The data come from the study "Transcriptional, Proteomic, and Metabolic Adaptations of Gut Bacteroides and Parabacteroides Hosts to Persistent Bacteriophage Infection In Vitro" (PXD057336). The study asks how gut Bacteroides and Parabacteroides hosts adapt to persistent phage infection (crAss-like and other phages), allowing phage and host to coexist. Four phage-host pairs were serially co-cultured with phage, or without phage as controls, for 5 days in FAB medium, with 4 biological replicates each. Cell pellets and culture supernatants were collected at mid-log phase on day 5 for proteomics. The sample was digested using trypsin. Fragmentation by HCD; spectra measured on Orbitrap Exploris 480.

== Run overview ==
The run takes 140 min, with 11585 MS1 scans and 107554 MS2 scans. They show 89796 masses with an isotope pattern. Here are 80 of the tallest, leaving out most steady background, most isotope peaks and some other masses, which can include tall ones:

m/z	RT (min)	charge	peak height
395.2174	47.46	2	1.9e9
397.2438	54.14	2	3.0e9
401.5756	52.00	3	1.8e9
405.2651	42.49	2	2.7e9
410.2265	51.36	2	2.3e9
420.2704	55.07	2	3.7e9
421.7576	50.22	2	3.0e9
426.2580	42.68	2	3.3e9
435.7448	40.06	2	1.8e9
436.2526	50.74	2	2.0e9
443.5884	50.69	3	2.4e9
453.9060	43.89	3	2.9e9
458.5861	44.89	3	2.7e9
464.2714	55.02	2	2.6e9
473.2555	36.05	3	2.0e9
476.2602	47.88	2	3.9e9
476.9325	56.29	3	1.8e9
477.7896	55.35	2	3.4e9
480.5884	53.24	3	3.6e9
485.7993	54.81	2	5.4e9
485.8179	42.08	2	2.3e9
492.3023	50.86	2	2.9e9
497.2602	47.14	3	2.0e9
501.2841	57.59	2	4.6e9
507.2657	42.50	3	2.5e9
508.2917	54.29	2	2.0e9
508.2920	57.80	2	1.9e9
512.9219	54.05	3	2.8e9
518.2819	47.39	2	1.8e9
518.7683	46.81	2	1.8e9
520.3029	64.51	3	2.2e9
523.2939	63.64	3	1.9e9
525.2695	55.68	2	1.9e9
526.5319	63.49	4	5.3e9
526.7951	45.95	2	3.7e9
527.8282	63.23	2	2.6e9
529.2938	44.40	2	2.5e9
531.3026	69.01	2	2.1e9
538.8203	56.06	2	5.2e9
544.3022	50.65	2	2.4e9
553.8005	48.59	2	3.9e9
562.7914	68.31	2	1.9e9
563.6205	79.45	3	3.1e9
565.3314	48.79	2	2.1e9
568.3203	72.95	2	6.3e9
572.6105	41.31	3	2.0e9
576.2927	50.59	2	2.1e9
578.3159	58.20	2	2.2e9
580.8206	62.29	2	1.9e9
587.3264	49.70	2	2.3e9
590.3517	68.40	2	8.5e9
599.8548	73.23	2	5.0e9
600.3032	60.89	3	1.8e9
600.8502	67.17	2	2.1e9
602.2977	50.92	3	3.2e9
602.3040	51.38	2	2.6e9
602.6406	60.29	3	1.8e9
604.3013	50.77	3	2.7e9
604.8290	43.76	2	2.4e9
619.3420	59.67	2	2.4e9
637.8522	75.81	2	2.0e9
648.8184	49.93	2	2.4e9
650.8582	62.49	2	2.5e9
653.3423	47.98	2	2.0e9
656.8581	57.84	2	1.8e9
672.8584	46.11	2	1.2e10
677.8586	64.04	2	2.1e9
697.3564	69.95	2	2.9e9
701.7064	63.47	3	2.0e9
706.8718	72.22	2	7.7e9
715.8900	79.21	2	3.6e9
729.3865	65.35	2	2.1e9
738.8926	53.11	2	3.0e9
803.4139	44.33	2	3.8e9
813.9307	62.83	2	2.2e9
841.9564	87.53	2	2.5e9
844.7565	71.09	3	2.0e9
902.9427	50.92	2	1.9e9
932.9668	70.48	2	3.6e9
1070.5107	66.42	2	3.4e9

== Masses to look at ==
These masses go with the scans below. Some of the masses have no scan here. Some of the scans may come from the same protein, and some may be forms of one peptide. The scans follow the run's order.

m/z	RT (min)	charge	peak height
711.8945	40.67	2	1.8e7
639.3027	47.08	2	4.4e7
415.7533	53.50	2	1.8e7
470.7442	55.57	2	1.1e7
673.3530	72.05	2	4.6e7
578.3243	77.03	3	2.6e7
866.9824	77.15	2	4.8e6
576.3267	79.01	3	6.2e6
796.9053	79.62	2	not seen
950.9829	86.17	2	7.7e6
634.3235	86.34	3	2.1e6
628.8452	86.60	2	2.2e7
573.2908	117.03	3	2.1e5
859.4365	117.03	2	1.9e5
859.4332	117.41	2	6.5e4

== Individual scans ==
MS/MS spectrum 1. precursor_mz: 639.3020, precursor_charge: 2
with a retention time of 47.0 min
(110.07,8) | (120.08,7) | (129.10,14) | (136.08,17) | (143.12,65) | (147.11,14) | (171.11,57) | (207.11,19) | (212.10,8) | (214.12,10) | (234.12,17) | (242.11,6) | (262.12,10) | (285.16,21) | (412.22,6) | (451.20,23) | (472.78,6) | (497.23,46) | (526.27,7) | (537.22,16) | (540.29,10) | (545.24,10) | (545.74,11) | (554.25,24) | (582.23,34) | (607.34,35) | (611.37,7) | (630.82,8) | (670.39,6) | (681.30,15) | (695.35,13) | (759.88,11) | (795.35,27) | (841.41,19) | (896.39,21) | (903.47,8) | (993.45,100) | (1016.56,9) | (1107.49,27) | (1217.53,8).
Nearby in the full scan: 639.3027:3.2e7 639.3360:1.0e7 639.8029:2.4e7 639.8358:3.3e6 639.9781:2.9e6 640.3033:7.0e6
Best candidate: AVNPTNVMGC(cam)SK - firm, 99%
Source protein: Polysaccharide biosynthesis protein (EAJ06_13015, A0A3E4I5G9, Bacteroides intestinalis)
Fragment ions:
ion	m/z
y1 +K	147.11
y4 +GC(cam)S	451.20
y5 +M	582.23
y6 +V	681.30
y7 +N	795.35
y8 +T	896.39
y9 +P	993.45
y9 2+	497.23
y10 +N	1107.49
y10 2+	554.25
b2 +AV	171.11
b3 +N	285.16
y1-H2O	129.10
y10-H2O 2+	545.24
y10-NH3 2+	545.74
a2	143.12
NP internal	212.10
VN internal	214.12
VNPT internal	412.22

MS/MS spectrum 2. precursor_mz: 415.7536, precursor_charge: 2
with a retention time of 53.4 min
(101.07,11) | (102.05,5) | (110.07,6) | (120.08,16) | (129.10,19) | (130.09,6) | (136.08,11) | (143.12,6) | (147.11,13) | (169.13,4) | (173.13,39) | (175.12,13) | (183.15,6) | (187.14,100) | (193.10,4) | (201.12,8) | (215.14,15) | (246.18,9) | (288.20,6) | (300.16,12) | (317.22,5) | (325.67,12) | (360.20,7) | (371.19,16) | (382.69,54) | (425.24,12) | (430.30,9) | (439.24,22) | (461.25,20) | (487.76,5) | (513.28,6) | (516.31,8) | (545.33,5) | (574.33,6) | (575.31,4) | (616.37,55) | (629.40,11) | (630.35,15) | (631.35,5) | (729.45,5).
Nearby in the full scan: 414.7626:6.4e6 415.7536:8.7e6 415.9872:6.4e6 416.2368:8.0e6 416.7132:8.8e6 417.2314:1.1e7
Best candidate: TIADLAVK - tentative, 50%; or TLADLAVK - tentative, 50%
Source protein: Polysaccharide biosynthesis protein (EAJ06_13015, A0A3E4I5G9, Bacteroides intestinalis)
Fragment ions (first sequence):
ion	m/z
y1 +K	147.11
y2 +V	246.18
y3 +A	317.22
y4 +L	430.30
y5 +D	545.33
y6 +A	616.37
y7 +I	729.45
b2 +TI	215.14
y1-H2O	129.10
y1-NH3	130.09
a2	187.14
IAD internal	300.16
ADLA internal	371.19
Likely interfering peptide: RGAIDHNIPLITNAR, 4+, precursor 415.99. Ions: y1 175.12, y3 360.20, y4 461.25, b5 513.28, y5 574.33

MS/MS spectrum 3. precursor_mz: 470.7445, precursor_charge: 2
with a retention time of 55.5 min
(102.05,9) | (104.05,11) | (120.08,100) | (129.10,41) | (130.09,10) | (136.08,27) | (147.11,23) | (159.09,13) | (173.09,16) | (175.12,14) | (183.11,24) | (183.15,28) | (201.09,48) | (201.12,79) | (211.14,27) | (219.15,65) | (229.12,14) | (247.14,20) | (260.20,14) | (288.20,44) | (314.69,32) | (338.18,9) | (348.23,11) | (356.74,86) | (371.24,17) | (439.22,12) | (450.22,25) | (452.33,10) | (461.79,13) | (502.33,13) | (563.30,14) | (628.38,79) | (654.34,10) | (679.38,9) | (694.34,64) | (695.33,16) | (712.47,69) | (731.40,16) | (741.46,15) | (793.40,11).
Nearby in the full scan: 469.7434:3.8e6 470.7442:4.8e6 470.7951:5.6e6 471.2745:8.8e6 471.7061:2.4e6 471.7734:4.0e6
Best candidate: FVMISTDK - firm, 99%
Source protein: Polysaccharide biosynthesis protein (EAJ06_13015, A0A3E4I5G9, Bacteroides intestinalis)
Fragment ions:
ion	m/z
y1 +K	147.11
y4 +STD	450.22
y5 +I	563.30
y6 +M	694.34
y7 +V	793.40
b2 +FV	247.14
y1-H2O	129.10
y1-NH3	130.09
a2	219.15
M immonium	104.05
F immonium	120.08

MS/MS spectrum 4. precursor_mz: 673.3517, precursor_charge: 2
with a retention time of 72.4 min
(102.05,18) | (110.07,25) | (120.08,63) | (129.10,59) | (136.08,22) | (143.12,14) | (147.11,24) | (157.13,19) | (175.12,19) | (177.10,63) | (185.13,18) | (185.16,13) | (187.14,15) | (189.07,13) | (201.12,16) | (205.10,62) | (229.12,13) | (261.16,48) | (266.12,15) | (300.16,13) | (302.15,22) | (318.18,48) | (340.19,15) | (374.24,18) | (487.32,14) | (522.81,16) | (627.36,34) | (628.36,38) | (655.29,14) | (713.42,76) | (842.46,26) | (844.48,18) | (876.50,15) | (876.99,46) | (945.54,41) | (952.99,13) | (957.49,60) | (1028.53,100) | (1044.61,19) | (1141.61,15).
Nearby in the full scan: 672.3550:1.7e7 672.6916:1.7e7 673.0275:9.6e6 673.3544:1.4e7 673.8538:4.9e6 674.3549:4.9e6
Best candidate: GFIADEPELINK - firm, 99%
Source protein: Polysaccharide biosynthesis protein (EAJ06_13015, A0A3E4I5G9, Bacteroides intestinalis)
Fragment ions:
ion	m/z
y1 +K	147.11
y2 +N	261.16
y3 +I	374.24
y4 +L	487.32
y6 +PE	713.42
y7 +E	842.46
y8 +D	957.49
y9 +A	1028.53
y10 +I	1141.61
b2 +GF	205.10
b3 +I	318.18
y1-H2O	129.10
a2	177.10
IA-CO internal	157.13
IA internal	185.13
IAD internal	300.16
E immonium	102.05
F immonium	120.08

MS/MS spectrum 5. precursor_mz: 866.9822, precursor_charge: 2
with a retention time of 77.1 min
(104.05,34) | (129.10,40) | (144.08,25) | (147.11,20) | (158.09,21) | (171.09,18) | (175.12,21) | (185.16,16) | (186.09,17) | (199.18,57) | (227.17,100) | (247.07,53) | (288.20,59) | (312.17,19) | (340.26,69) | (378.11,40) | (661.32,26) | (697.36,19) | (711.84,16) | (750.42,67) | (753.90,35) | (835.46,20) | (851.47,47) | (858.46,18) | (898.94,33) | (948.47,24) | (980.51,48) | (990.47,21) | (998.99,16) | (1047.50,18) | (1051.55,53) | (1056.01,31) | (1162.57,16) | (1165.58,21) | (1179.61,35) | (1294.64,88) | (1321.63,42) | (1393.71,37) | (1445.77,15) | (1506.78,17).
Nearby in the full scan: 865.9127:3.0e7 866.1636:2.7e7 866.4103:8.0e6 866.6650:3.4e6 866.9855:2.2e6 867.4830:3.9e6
Best candidate: LILVDQAETPLHDIR - firm, 99%
Source protein: Polysaccharide biosynthesis protein (EAJ06_13015, A0A3E4I5G9, Bacteroides intestinalis)
Fragment ions:
ion	m/z
y1 +R	175.12
y2 +I	288.20
y6	750.42
y7 +T	851.47
y8 +E	980.51
y9 +A	1051.55
y10 +Q	1179.61
y11 +D	1294.64
y12 +V	1393.71
y12 2+	697.36
y13 +L	1506.78
y13 2+	753.90
b2 +LI	227.17
b3 +L	340.26
b13	1445.77
y1-NH3	158.09
a2	199.18

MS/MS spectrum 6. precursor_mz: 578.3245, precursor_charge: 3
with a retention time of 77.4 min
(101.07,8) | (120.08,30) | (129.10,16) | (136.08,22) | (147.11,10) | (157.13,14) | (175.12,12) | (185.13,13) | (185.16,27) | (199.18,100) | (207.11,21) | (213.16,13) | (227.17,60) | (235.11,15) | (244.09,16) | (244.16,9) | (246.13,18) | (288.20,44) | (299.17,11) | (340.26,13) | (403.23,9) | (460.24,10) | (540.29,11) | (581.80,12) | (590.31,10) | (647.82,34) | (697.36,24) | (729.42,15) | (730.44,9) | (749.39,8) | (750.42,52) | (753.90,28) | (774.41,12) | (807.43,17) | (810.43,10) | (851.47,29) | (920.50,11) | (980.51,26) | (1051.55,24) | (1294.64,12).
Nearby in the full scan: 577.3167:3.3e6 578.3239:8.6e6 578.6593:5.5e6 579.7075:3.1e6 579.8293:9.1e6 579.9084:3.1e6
The same neutral mass as scan 5, in a different charge state and at about the same time. The peaks in common include that scan's y2, y6, y7, y8, y9, y11, y12 2+ and y13 2+.
Best candidate: LILVDQAETPLHDIR - firm, 99%
Source protein: Polysaccharide biosynthesis protein (EAJ06_13015, A0A3E4I5G9, Bacteroides intestinalis)
Fragment ions:
ion	m/z
y1 +R	175.12
y2 +I	288.20
y3 +D	403.23
y4 +H	540.29
y6 +PL	750.42
y7 +T	851.47
y8 +E	980.51
y9 +A	1051.55
y10 2+ +Q	590.31
y11 +D	1294.64
y11 2+	647.82
y12 2+ +V	697.36
y13 2+ +L	753.90
b2 +LI	227.17
b3 +L	340.26
y10-NH3 2+	581.80
a2	199.18
LV-CO internal	185.16
LV internal	213.16
DQ internal	244.09
Q immonium	101.07

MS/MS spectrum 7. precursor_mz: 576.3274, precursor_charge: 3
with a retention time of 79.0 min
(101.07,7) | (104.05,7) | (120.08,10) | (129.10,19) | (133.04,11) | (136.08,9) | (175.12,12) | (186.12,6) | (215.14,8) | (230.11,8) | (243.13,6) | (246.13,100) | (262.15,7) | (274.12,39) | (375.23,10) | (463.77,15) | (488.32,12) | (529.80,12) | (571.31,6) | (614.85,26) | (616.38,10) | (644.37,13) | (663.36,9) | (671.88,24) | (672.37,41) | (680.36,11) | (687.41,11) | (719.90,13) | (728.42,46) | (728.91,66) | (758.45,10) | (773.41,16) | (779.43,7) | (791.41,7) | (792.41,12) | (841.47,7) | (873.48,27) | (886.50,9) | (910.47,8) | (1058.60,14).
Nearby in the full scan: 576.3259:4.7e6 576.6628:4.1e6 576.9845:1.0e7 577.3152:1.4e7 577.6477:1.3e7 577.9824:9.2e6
Best candidate: TQLKEIQIEDLLQR - good, 90%
Source protein: Polysaccharide biosynthesis protein (EAJ06_13015, A0A3E4I5G9, Bacteroides intestinalis)
Fragment ions:
ion	m/z
y1 +R	175.12
y5	644.37
y6 +E	773.41
y7 +I	886.50
b2 +TQ	230.11
b7	841.47
Q immonium	101.07
Likely interfering peptide: C(cam)ILNGLGKDAAQIISR, 3+, precursor 576.98. Ions: y2 262.15, b2 274.12, y3 375.23, y4 488.32, y5 616.38, y6 687.41, y7 758.45, y8 873.48, y10 1058.60

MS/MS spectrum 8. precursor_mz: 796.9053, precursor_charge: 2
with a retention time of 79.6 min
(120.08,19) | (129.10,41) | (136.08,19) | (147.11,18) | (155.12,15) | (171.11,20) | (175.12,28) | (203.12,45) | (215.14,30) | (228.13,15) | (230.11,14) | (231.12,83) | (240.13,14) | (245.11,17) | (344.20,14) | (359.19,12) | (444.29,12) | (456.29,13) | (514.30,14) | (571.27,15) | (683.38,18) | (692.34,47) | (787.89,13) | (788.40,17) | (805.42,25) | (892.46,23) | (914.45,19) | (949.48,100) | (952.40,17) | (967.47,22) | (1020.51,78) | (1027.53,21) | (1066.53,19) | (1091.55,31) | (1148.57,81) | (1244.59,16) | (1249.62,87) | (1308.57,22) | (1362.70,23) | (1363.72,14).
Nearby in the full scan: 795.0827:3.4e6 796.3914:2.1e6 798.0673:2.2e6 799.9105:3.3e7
Best candidate: VMITGAAGSIGSEIMR - good, 90%
Source protein: Polysaccharide biosynthesis protein (EAJ06_13015, A0A3E4I5G9, Bacteroides intestinalis)
Fragment ions:
ion	m/z
y1 +R	175.12
y6	692.34
y7 +I	805.42
y8 +S	892.46
y9 +G	949.48
y10 +A	1020.51
y11 +A	1091.55
y12 +G	1148.57
y13 +T	1249.62
y14 +I	1362.70
b2 +VM	231.12
b3 +I	344.20
b9	788.40
b12-H2O	1027.53
a2	203.12
IG internal	171.11
IT internal	215.14
TGA internal	230.11

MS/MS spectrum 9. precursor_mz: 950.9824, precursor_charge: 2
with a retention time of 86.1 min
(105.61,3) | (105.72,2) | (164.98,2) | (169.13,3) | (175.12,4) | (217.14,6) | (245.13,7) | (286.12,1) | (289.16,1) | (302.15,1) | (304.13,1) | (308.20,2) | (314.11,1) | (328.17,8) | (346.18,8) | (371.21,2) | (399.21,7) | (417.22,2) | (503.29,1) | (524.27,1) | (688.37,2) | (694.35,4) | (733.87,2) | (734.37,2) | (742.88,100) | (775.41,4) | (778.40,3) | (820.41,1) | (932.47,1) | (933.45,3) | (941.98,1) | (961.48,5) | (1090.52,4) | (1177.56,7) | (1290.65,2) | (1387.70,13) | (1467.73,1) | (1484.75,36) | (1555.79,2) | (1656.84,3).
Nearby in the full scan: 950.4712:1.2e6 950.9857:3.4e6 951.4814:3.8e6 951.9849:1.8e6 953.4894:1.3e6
Best candidate: LMTAPPLSEWSGQTLNR - firm, 99%
Source protein: Polysaccharide biosynthesis protein (EAJ06_13015, A0A3E4I5G9, Bacteroides intestinalis)
Fragment ions:
ion	m/z
y1 +R	175.12
y2 +N	289.16
y4 +TL	503.29
y6 +GQ	688.37
y7 +S	775.41
y8 +W	961.48
y9 +E	1090.52
y10 +S	1177.56
y11 +L	1290.65
y12 +P	1387.70
y12 2+	694.35
y13 +P	1484.75
y13 2+	742.88
y14 +A	1555.79
y14 2+	778.40
y15 +T	1656.84
b2 +LM	245.13
b3 +T	346.18
b4 +A	417.22
y13-NH3	1467.73
y13-H2O 2+	733.87
y13-NH3 2+	734.37
y15-NH3 2+	820.41
b3-H2O	328.17
b4-H2O	399.21
a2	217.14
precursor-H2O 2+	941.98
MTA-H2O internal	286.12
MTA internal	304.13
PPL internal	308.20
PPLSE internal	524.27

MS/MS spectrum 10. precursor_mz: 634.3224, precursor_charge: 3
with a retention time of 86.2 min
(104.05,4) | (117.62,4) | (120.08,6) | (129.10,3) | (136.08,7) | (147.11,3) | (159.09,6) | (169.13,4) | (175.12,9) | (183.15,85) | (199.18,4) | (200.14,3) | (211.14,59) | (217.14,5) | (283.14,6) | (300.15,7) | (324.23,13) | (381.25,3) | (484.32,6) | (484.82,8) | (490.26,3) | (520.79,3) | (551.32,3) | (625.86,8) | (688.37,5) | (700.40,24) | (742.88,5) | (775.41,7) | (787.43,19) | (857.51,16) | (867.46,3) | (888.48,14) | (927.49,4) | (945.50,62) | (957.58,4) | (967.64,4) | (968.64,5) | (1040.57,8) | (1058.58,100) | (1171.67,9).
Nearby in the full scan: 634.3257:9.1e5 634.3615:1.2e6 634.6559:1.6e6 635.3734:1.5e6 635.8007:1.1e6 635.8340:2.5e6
Same neutral mass as scan 9, in a different charge state and at about the same time. The peaks in common include scan 9's y1, y6, y7 and y13 2+.
Best candidate: LMTAPPLSEWSGQTLNR - good, 90%
Source protein: Polysaccharide biosynthesis protein (EAJ06_13015, A0A3E4I5G9, Bacteroides intestinalis)
Fragment ions:
ion	m/z
y1 +R	175.12
y6	688.37
y7 +S	775.41
y13 2+	742.88
a2	217.14
M immonium	104.05
W immonium	159.09

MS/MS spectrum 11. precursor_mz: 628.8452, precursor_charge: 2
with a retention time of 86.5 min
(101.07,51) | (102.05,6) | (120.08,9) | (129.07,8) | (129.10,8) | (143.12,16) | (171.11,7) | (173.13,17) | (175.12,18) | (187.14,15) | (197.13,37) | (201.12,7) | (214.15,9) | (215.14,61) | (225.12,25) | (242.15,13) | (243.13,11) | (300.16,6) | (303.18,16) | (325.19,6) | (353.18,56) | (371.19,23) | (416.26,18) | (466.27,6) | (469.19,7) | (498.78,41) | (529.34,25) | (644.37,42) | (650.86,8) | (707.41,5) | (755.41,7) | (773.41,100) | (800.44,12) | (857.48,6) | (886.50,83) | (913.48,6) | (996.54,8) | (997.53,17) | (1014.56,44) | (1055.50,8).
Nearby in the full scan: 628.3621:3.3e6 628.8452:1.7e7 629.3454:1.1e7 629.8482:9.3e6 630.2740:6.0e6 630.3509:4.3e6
Against scan 7, the neutral mass is about 470.28 Da lighter. The peaks in common include scan 7's y1, y5, y6 and y7. Moved by the same mass: scan 7's b7 to 371.19 (b3 here).
Best candidate: EIQIEDLLQR - firm, 99%
Source protein: Polysaccharide biosynthesis protein (EAJ06_13015, A0A3E4I5G9, Bacteroides intestinalis)
Fragment ions:
ion	m/z
y1 +R	175.12
y2 +Q	303.18
y3 +L	416.26
y4 +L	529.34
y5 +D	644.37
y6 +E	773.41
y7 +I	886.50
y8 +Q	1014.56
b2 +EI	243.13
b3 +Q	371.19
y6-H2O	755.41
y8-NH3	997.53
y8-H2O 2+	498.78
b2-H2O	225.12
b3-H2O	353.18
b4-H2O	466.27
a1	102.05
a2	215.14
IQ-CO internal	214.15
IQ internal	242.15
Q immonium	101.07

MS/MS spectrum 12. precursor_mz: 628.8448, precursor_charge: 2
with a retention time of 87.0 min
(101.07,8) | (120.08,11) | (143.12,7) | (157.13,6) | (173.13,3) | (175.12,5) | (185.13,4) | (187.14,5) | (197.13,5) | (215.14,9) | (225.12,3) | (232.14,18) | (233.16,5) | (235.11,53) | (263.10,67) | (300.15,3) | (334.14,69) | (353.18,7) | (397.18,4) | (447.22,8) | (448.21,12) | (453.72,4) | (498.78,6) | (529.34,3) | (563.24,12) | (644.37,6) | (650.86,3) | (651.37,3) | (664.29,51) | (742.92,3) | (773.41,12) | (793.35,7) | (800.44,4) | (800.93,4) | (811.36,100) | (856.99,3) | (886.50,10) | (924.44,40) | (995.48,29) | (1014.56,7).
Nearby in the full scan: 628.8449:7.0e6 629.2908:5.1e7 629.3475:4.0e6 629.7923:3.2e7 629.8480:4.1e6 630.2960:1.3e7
The same precursor as scan 11 and at about the same time. Shared peaks include scan 11's y1, y4, y5, y6, y7 and y8.
Best candidate: EIQIEDLLQR - good, 90%
Source protein: Polysaccharide biosynthesis protein (EAJ06_13015, A0A3E4I5G9, Bacteroides intestinalis)
Fragment ions:
ion	m/z
y1 +R	175.12
y4 +LLQ	529.34
y5 +D	644.37
y6 +E	773.41
y7 +I	886.50
y8 +Q	1014.56
y8-H2O 2+	498.78
b2-H2O	225.12
b3-H2O	353.18
a2	215.14
Q immonium	101.07
Likely interfering peptide: DFALFTDTDGR, 2+, precursor 629.29. Ions: y2 232.14, b2 263.10, b3 334.14, b4 447.22, y4 448.21, y5 563.24, y6 664.29, y7 811.36, y8 924.44, y9 995.48

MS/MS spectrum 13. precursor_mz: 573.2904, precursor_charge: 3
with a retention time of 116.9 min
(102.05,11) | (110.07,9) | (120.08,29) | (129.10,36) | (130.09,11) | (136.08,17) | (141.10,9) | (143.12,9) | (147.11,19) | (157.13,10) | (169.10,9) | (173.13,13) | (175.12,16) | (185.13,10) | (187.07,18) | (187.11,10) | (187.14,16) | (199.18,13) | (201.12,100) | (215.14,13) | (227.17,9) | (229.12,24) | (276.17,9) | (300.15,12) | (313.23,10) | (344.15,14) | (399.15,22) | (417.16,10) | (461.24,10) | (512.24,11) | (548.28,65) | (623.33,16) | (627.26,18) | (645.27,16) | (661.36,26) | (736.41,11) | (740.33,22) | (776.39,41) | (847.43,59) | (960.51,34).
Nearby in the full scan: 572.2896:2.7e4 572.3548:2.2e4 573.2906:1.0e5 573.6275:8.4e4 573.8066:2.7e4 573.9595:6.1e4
Best candidate: DIDAETIIADISNATR - firm, 99%
Source protein: Polysaccharide biosynthesis protein (EAJ06_13015, A0A3E4I5G9, Bacteroides intestinalis)
Fragment ions:
ion	m/z
y1 +R	175.12
y2 +T	276.17
y4 +NA	461.24
y5 +S	548.28
y6 +I	661.36
y7 +D	776.39
y8 +A	847.43
y9 +I	960.51
b2 +DI	229.12
b3 +D	344.15
b6 +AET	645.27
b6-H2O	627.26
b7-H2O	740.33
a2	201.12
IA-CO internal	157.13
IA internal	185.13
DA internal	187.07
TI-CO internal	187.14
II-CO internal	199.18
TI internal	215.14
II internal	227.17
IDA internal	300.15
DAET internal	417.16
E immonium	102.05

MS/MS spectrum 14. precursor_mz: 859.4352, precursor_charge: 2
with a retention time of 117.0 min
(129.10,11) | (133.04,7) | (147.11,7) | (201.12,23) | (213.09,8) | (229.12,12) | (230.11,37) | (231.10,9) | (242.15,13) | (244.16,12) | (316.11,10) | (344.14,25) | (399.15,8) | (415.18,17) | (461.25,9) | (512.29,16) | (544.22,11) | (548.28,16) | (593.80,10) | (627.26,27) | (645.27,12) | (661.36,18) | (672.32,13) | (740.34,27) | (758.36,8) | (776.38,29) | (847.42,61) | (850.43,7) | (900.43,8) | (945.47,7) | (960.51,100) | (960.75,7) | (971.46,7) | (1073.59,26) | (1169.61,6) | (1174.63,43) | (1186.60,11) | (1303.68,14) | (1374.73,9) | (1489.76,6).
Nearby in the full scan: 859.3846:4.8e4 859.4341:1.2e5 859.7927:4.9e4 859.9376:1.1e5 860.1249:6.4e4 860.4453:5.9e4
Same neutral mass as scan 13, at another charge and at about the same time. The peaks in common include scan 13's b3, b6, y4, y5, y6, y7, y8 and y9.
Best candidate: DIDAETIIADISNATR - firm, 99%
Source protein: Polysaccharide biosynthesis protein (EAJ06_13015, A0A3E4I5G9, Bacteroides intestinalis)
Fragment ions:
ion	m/z
y4	461.25
y5 +S	548.28
y6 +I	661.36
y7 +D	776.38
y8 +A	847.42
y9 +I	960.51
y10 +I	1073.59
y11 +T	1174.63
y12 +E	1303.68
y13 +A	1374.73
y14 +D	1489.76
b2 +DI	229.12
b3 +D	344.14
b4 +A	415.18
b5 +E	544.22
b6 +T	645.27
b7 +I	758.36
b6-H2O	627.26
b7-H2O	740.34
a2	201.12
precursor-H2O 2+	850.43
ET-H2O internal	213.09
ET internal	231.10
DAE internal	316.11

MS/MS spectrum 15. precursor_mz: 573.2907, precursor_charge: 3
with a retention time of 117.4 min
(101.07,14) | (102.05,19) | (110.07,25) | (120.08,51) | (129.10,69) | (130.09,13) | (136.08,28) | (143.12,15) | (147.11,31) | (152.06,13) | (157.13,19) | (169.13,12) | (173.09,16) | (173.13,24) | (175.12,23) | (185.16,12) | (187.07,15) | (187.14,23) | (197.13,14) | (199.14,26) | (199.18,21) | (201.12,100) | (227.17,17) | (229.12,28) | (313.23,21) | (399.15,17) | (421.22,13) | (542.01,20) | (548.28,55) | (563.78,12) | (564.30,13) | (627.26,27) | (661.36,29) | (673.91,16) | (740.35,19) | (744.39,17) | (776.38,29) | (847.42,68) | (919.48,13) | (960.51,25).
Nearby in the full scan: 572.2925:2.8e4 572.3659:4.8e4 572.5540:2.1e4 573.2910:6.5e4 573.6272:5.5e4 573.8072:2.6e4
The same precursor as scan 13 and at about the same time. Recurring here: that scan's b2, y1, y5, y6, y7, y8 and y9.
Best candidate: DIDAETIIADISNATR - good, 90%
Source protein: Polysaccharide biosynthesis protein (EAJ06_13015, A0A3E4I5G9, Bacteroides intestinalis)
Fragment ions:
ion	m/z
y1 +R	175.12
y5	548.28
y6 +I	661.36
y7 +D	776.38
y8 +A	847.42
y9 +I	960.51
b2 +DI	229.12
b6-H2O	627.26
b7-H2O	740.35
a2	201.12
E immonium	102.05

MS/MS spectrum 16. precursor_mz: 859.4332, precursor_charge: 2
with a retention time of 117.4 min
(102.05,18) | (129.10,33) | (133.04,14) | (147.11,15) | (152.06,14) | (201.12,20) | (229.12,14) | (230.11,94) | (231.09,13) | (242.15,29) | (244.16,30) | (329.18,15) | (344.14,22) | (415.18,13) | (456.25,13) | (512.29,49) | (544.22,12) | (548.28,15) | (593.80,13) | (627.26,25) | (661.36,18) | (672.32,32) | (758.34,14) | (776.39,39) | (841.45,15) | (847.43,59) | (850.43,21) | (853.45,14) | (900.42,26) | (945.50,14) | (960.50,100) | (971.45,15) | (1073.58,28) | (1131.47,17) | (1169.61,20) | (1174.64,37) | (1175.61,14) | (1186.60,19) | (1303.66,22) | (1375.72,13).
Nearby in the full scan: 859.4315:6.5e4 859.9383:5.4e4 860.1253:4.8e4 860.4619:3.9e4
The same neutral mass as scan 15, in a different charge state and at about the same time. The peaks in common include scan 15's b2, y5, y6, y7, y8 and y9.
Best candidate: DIDAETIIADISNATR - firm, 99%
Source protein: Polysaccharide biosynthesis protein (EAJ06_13015, A0A3E4I5G9, Bacteroides intestinalis)
Fragment ions:
ion	m/z
y5	548.28
y6 +I	661.36
y7 +D	776.39
y8 +A	847.43
y9 +I	960.50
y10 +I	1073.58
y11 +T	1174.64
y12 +E	1303.66
b2 +DI	229.12
b3 +D	344.14
b4 +A	415.18
b5 +E	544.22
b7 +TI	758.34
b6-H2O	627.26
a2	201.12
precursor-H2O 2+	850.43
ET internal	231.09
E immonium	102.05

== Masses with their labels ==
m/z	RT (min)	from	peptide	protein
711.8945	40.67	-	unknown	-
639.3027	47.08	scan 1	AVNPTNVMGC(cam)SK	Polysaccharide biosynthesis protein (A0A3E4I5G9)
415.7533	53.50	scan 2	TIADLAVK (I or L uncertain)	Polysaccharide biosynthesis protein (A0A3E4I5G9)
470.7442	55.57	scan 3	FVMISTDK	Polysaccharide biosynthesis protein (A0A3E4I5G9)
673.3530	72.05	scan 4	GFIADEPELINK	Polysaccharide biosynthesis protein (A0A3E4I5G9)
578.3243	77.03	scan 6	LILVDQAETPLHDIR	Polysaccharide biosynthesis protein (A0A3E4I5G9)
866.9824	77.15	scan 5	LILVDQAETPLHDIR	Polysaccharide biosynthesis protein (A0A3E4I5G9)
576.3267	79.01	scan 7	TQLKEIQIEDLLQR	Polysaccharide biosynthesis protein (A0A3E4I5G9)
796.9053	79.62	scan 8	VMITGAAGSIGSEIMR	Polysaccharide biosynthesis protein (A0A3E4I5G9)
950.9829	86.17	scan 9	LMTAPPLSEWSGQTLNR	Polysaccharide biosynthesis protein (A0A3E4I5G9)
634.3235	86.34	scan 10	LMTAPPLSEWSGQTLNR	Polysaccharide biosynthesis protein (A0A3E4I5G9)
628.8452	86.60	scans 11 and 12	EIQIEDLLQR	Polysaccharide biosynthesis protein (A0A3E4I5G9)
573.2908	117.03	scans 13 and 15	DIDAETIIADISNATR	Polysaccharide biosynthesis protein (A0A3E4I5G9)
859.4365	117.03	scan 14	DIDAETIIADISNATR	Polysaccharide biosynthesis protein (A0A3E4I5G9)
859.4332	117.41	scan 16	DIDAETIIADISNATR	Polysaccharide biosynthesis protein (A0A3E4I5G9)

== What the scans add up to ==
- Scans 1, 2, 3, 4, 5, 6, 7, 8, 9, 10, 11, 12, 13, 14, 15 and 16: 10 peptides of Polysaccharide biosynthesis protein (EAJ06_13015, A0A3E4I5G9, Bacteroides intestinalis). These scans cover residues 183-194, 246-276, 295-310, 320-334, 343-358, 400-407 and 413-432 of its 635 residues.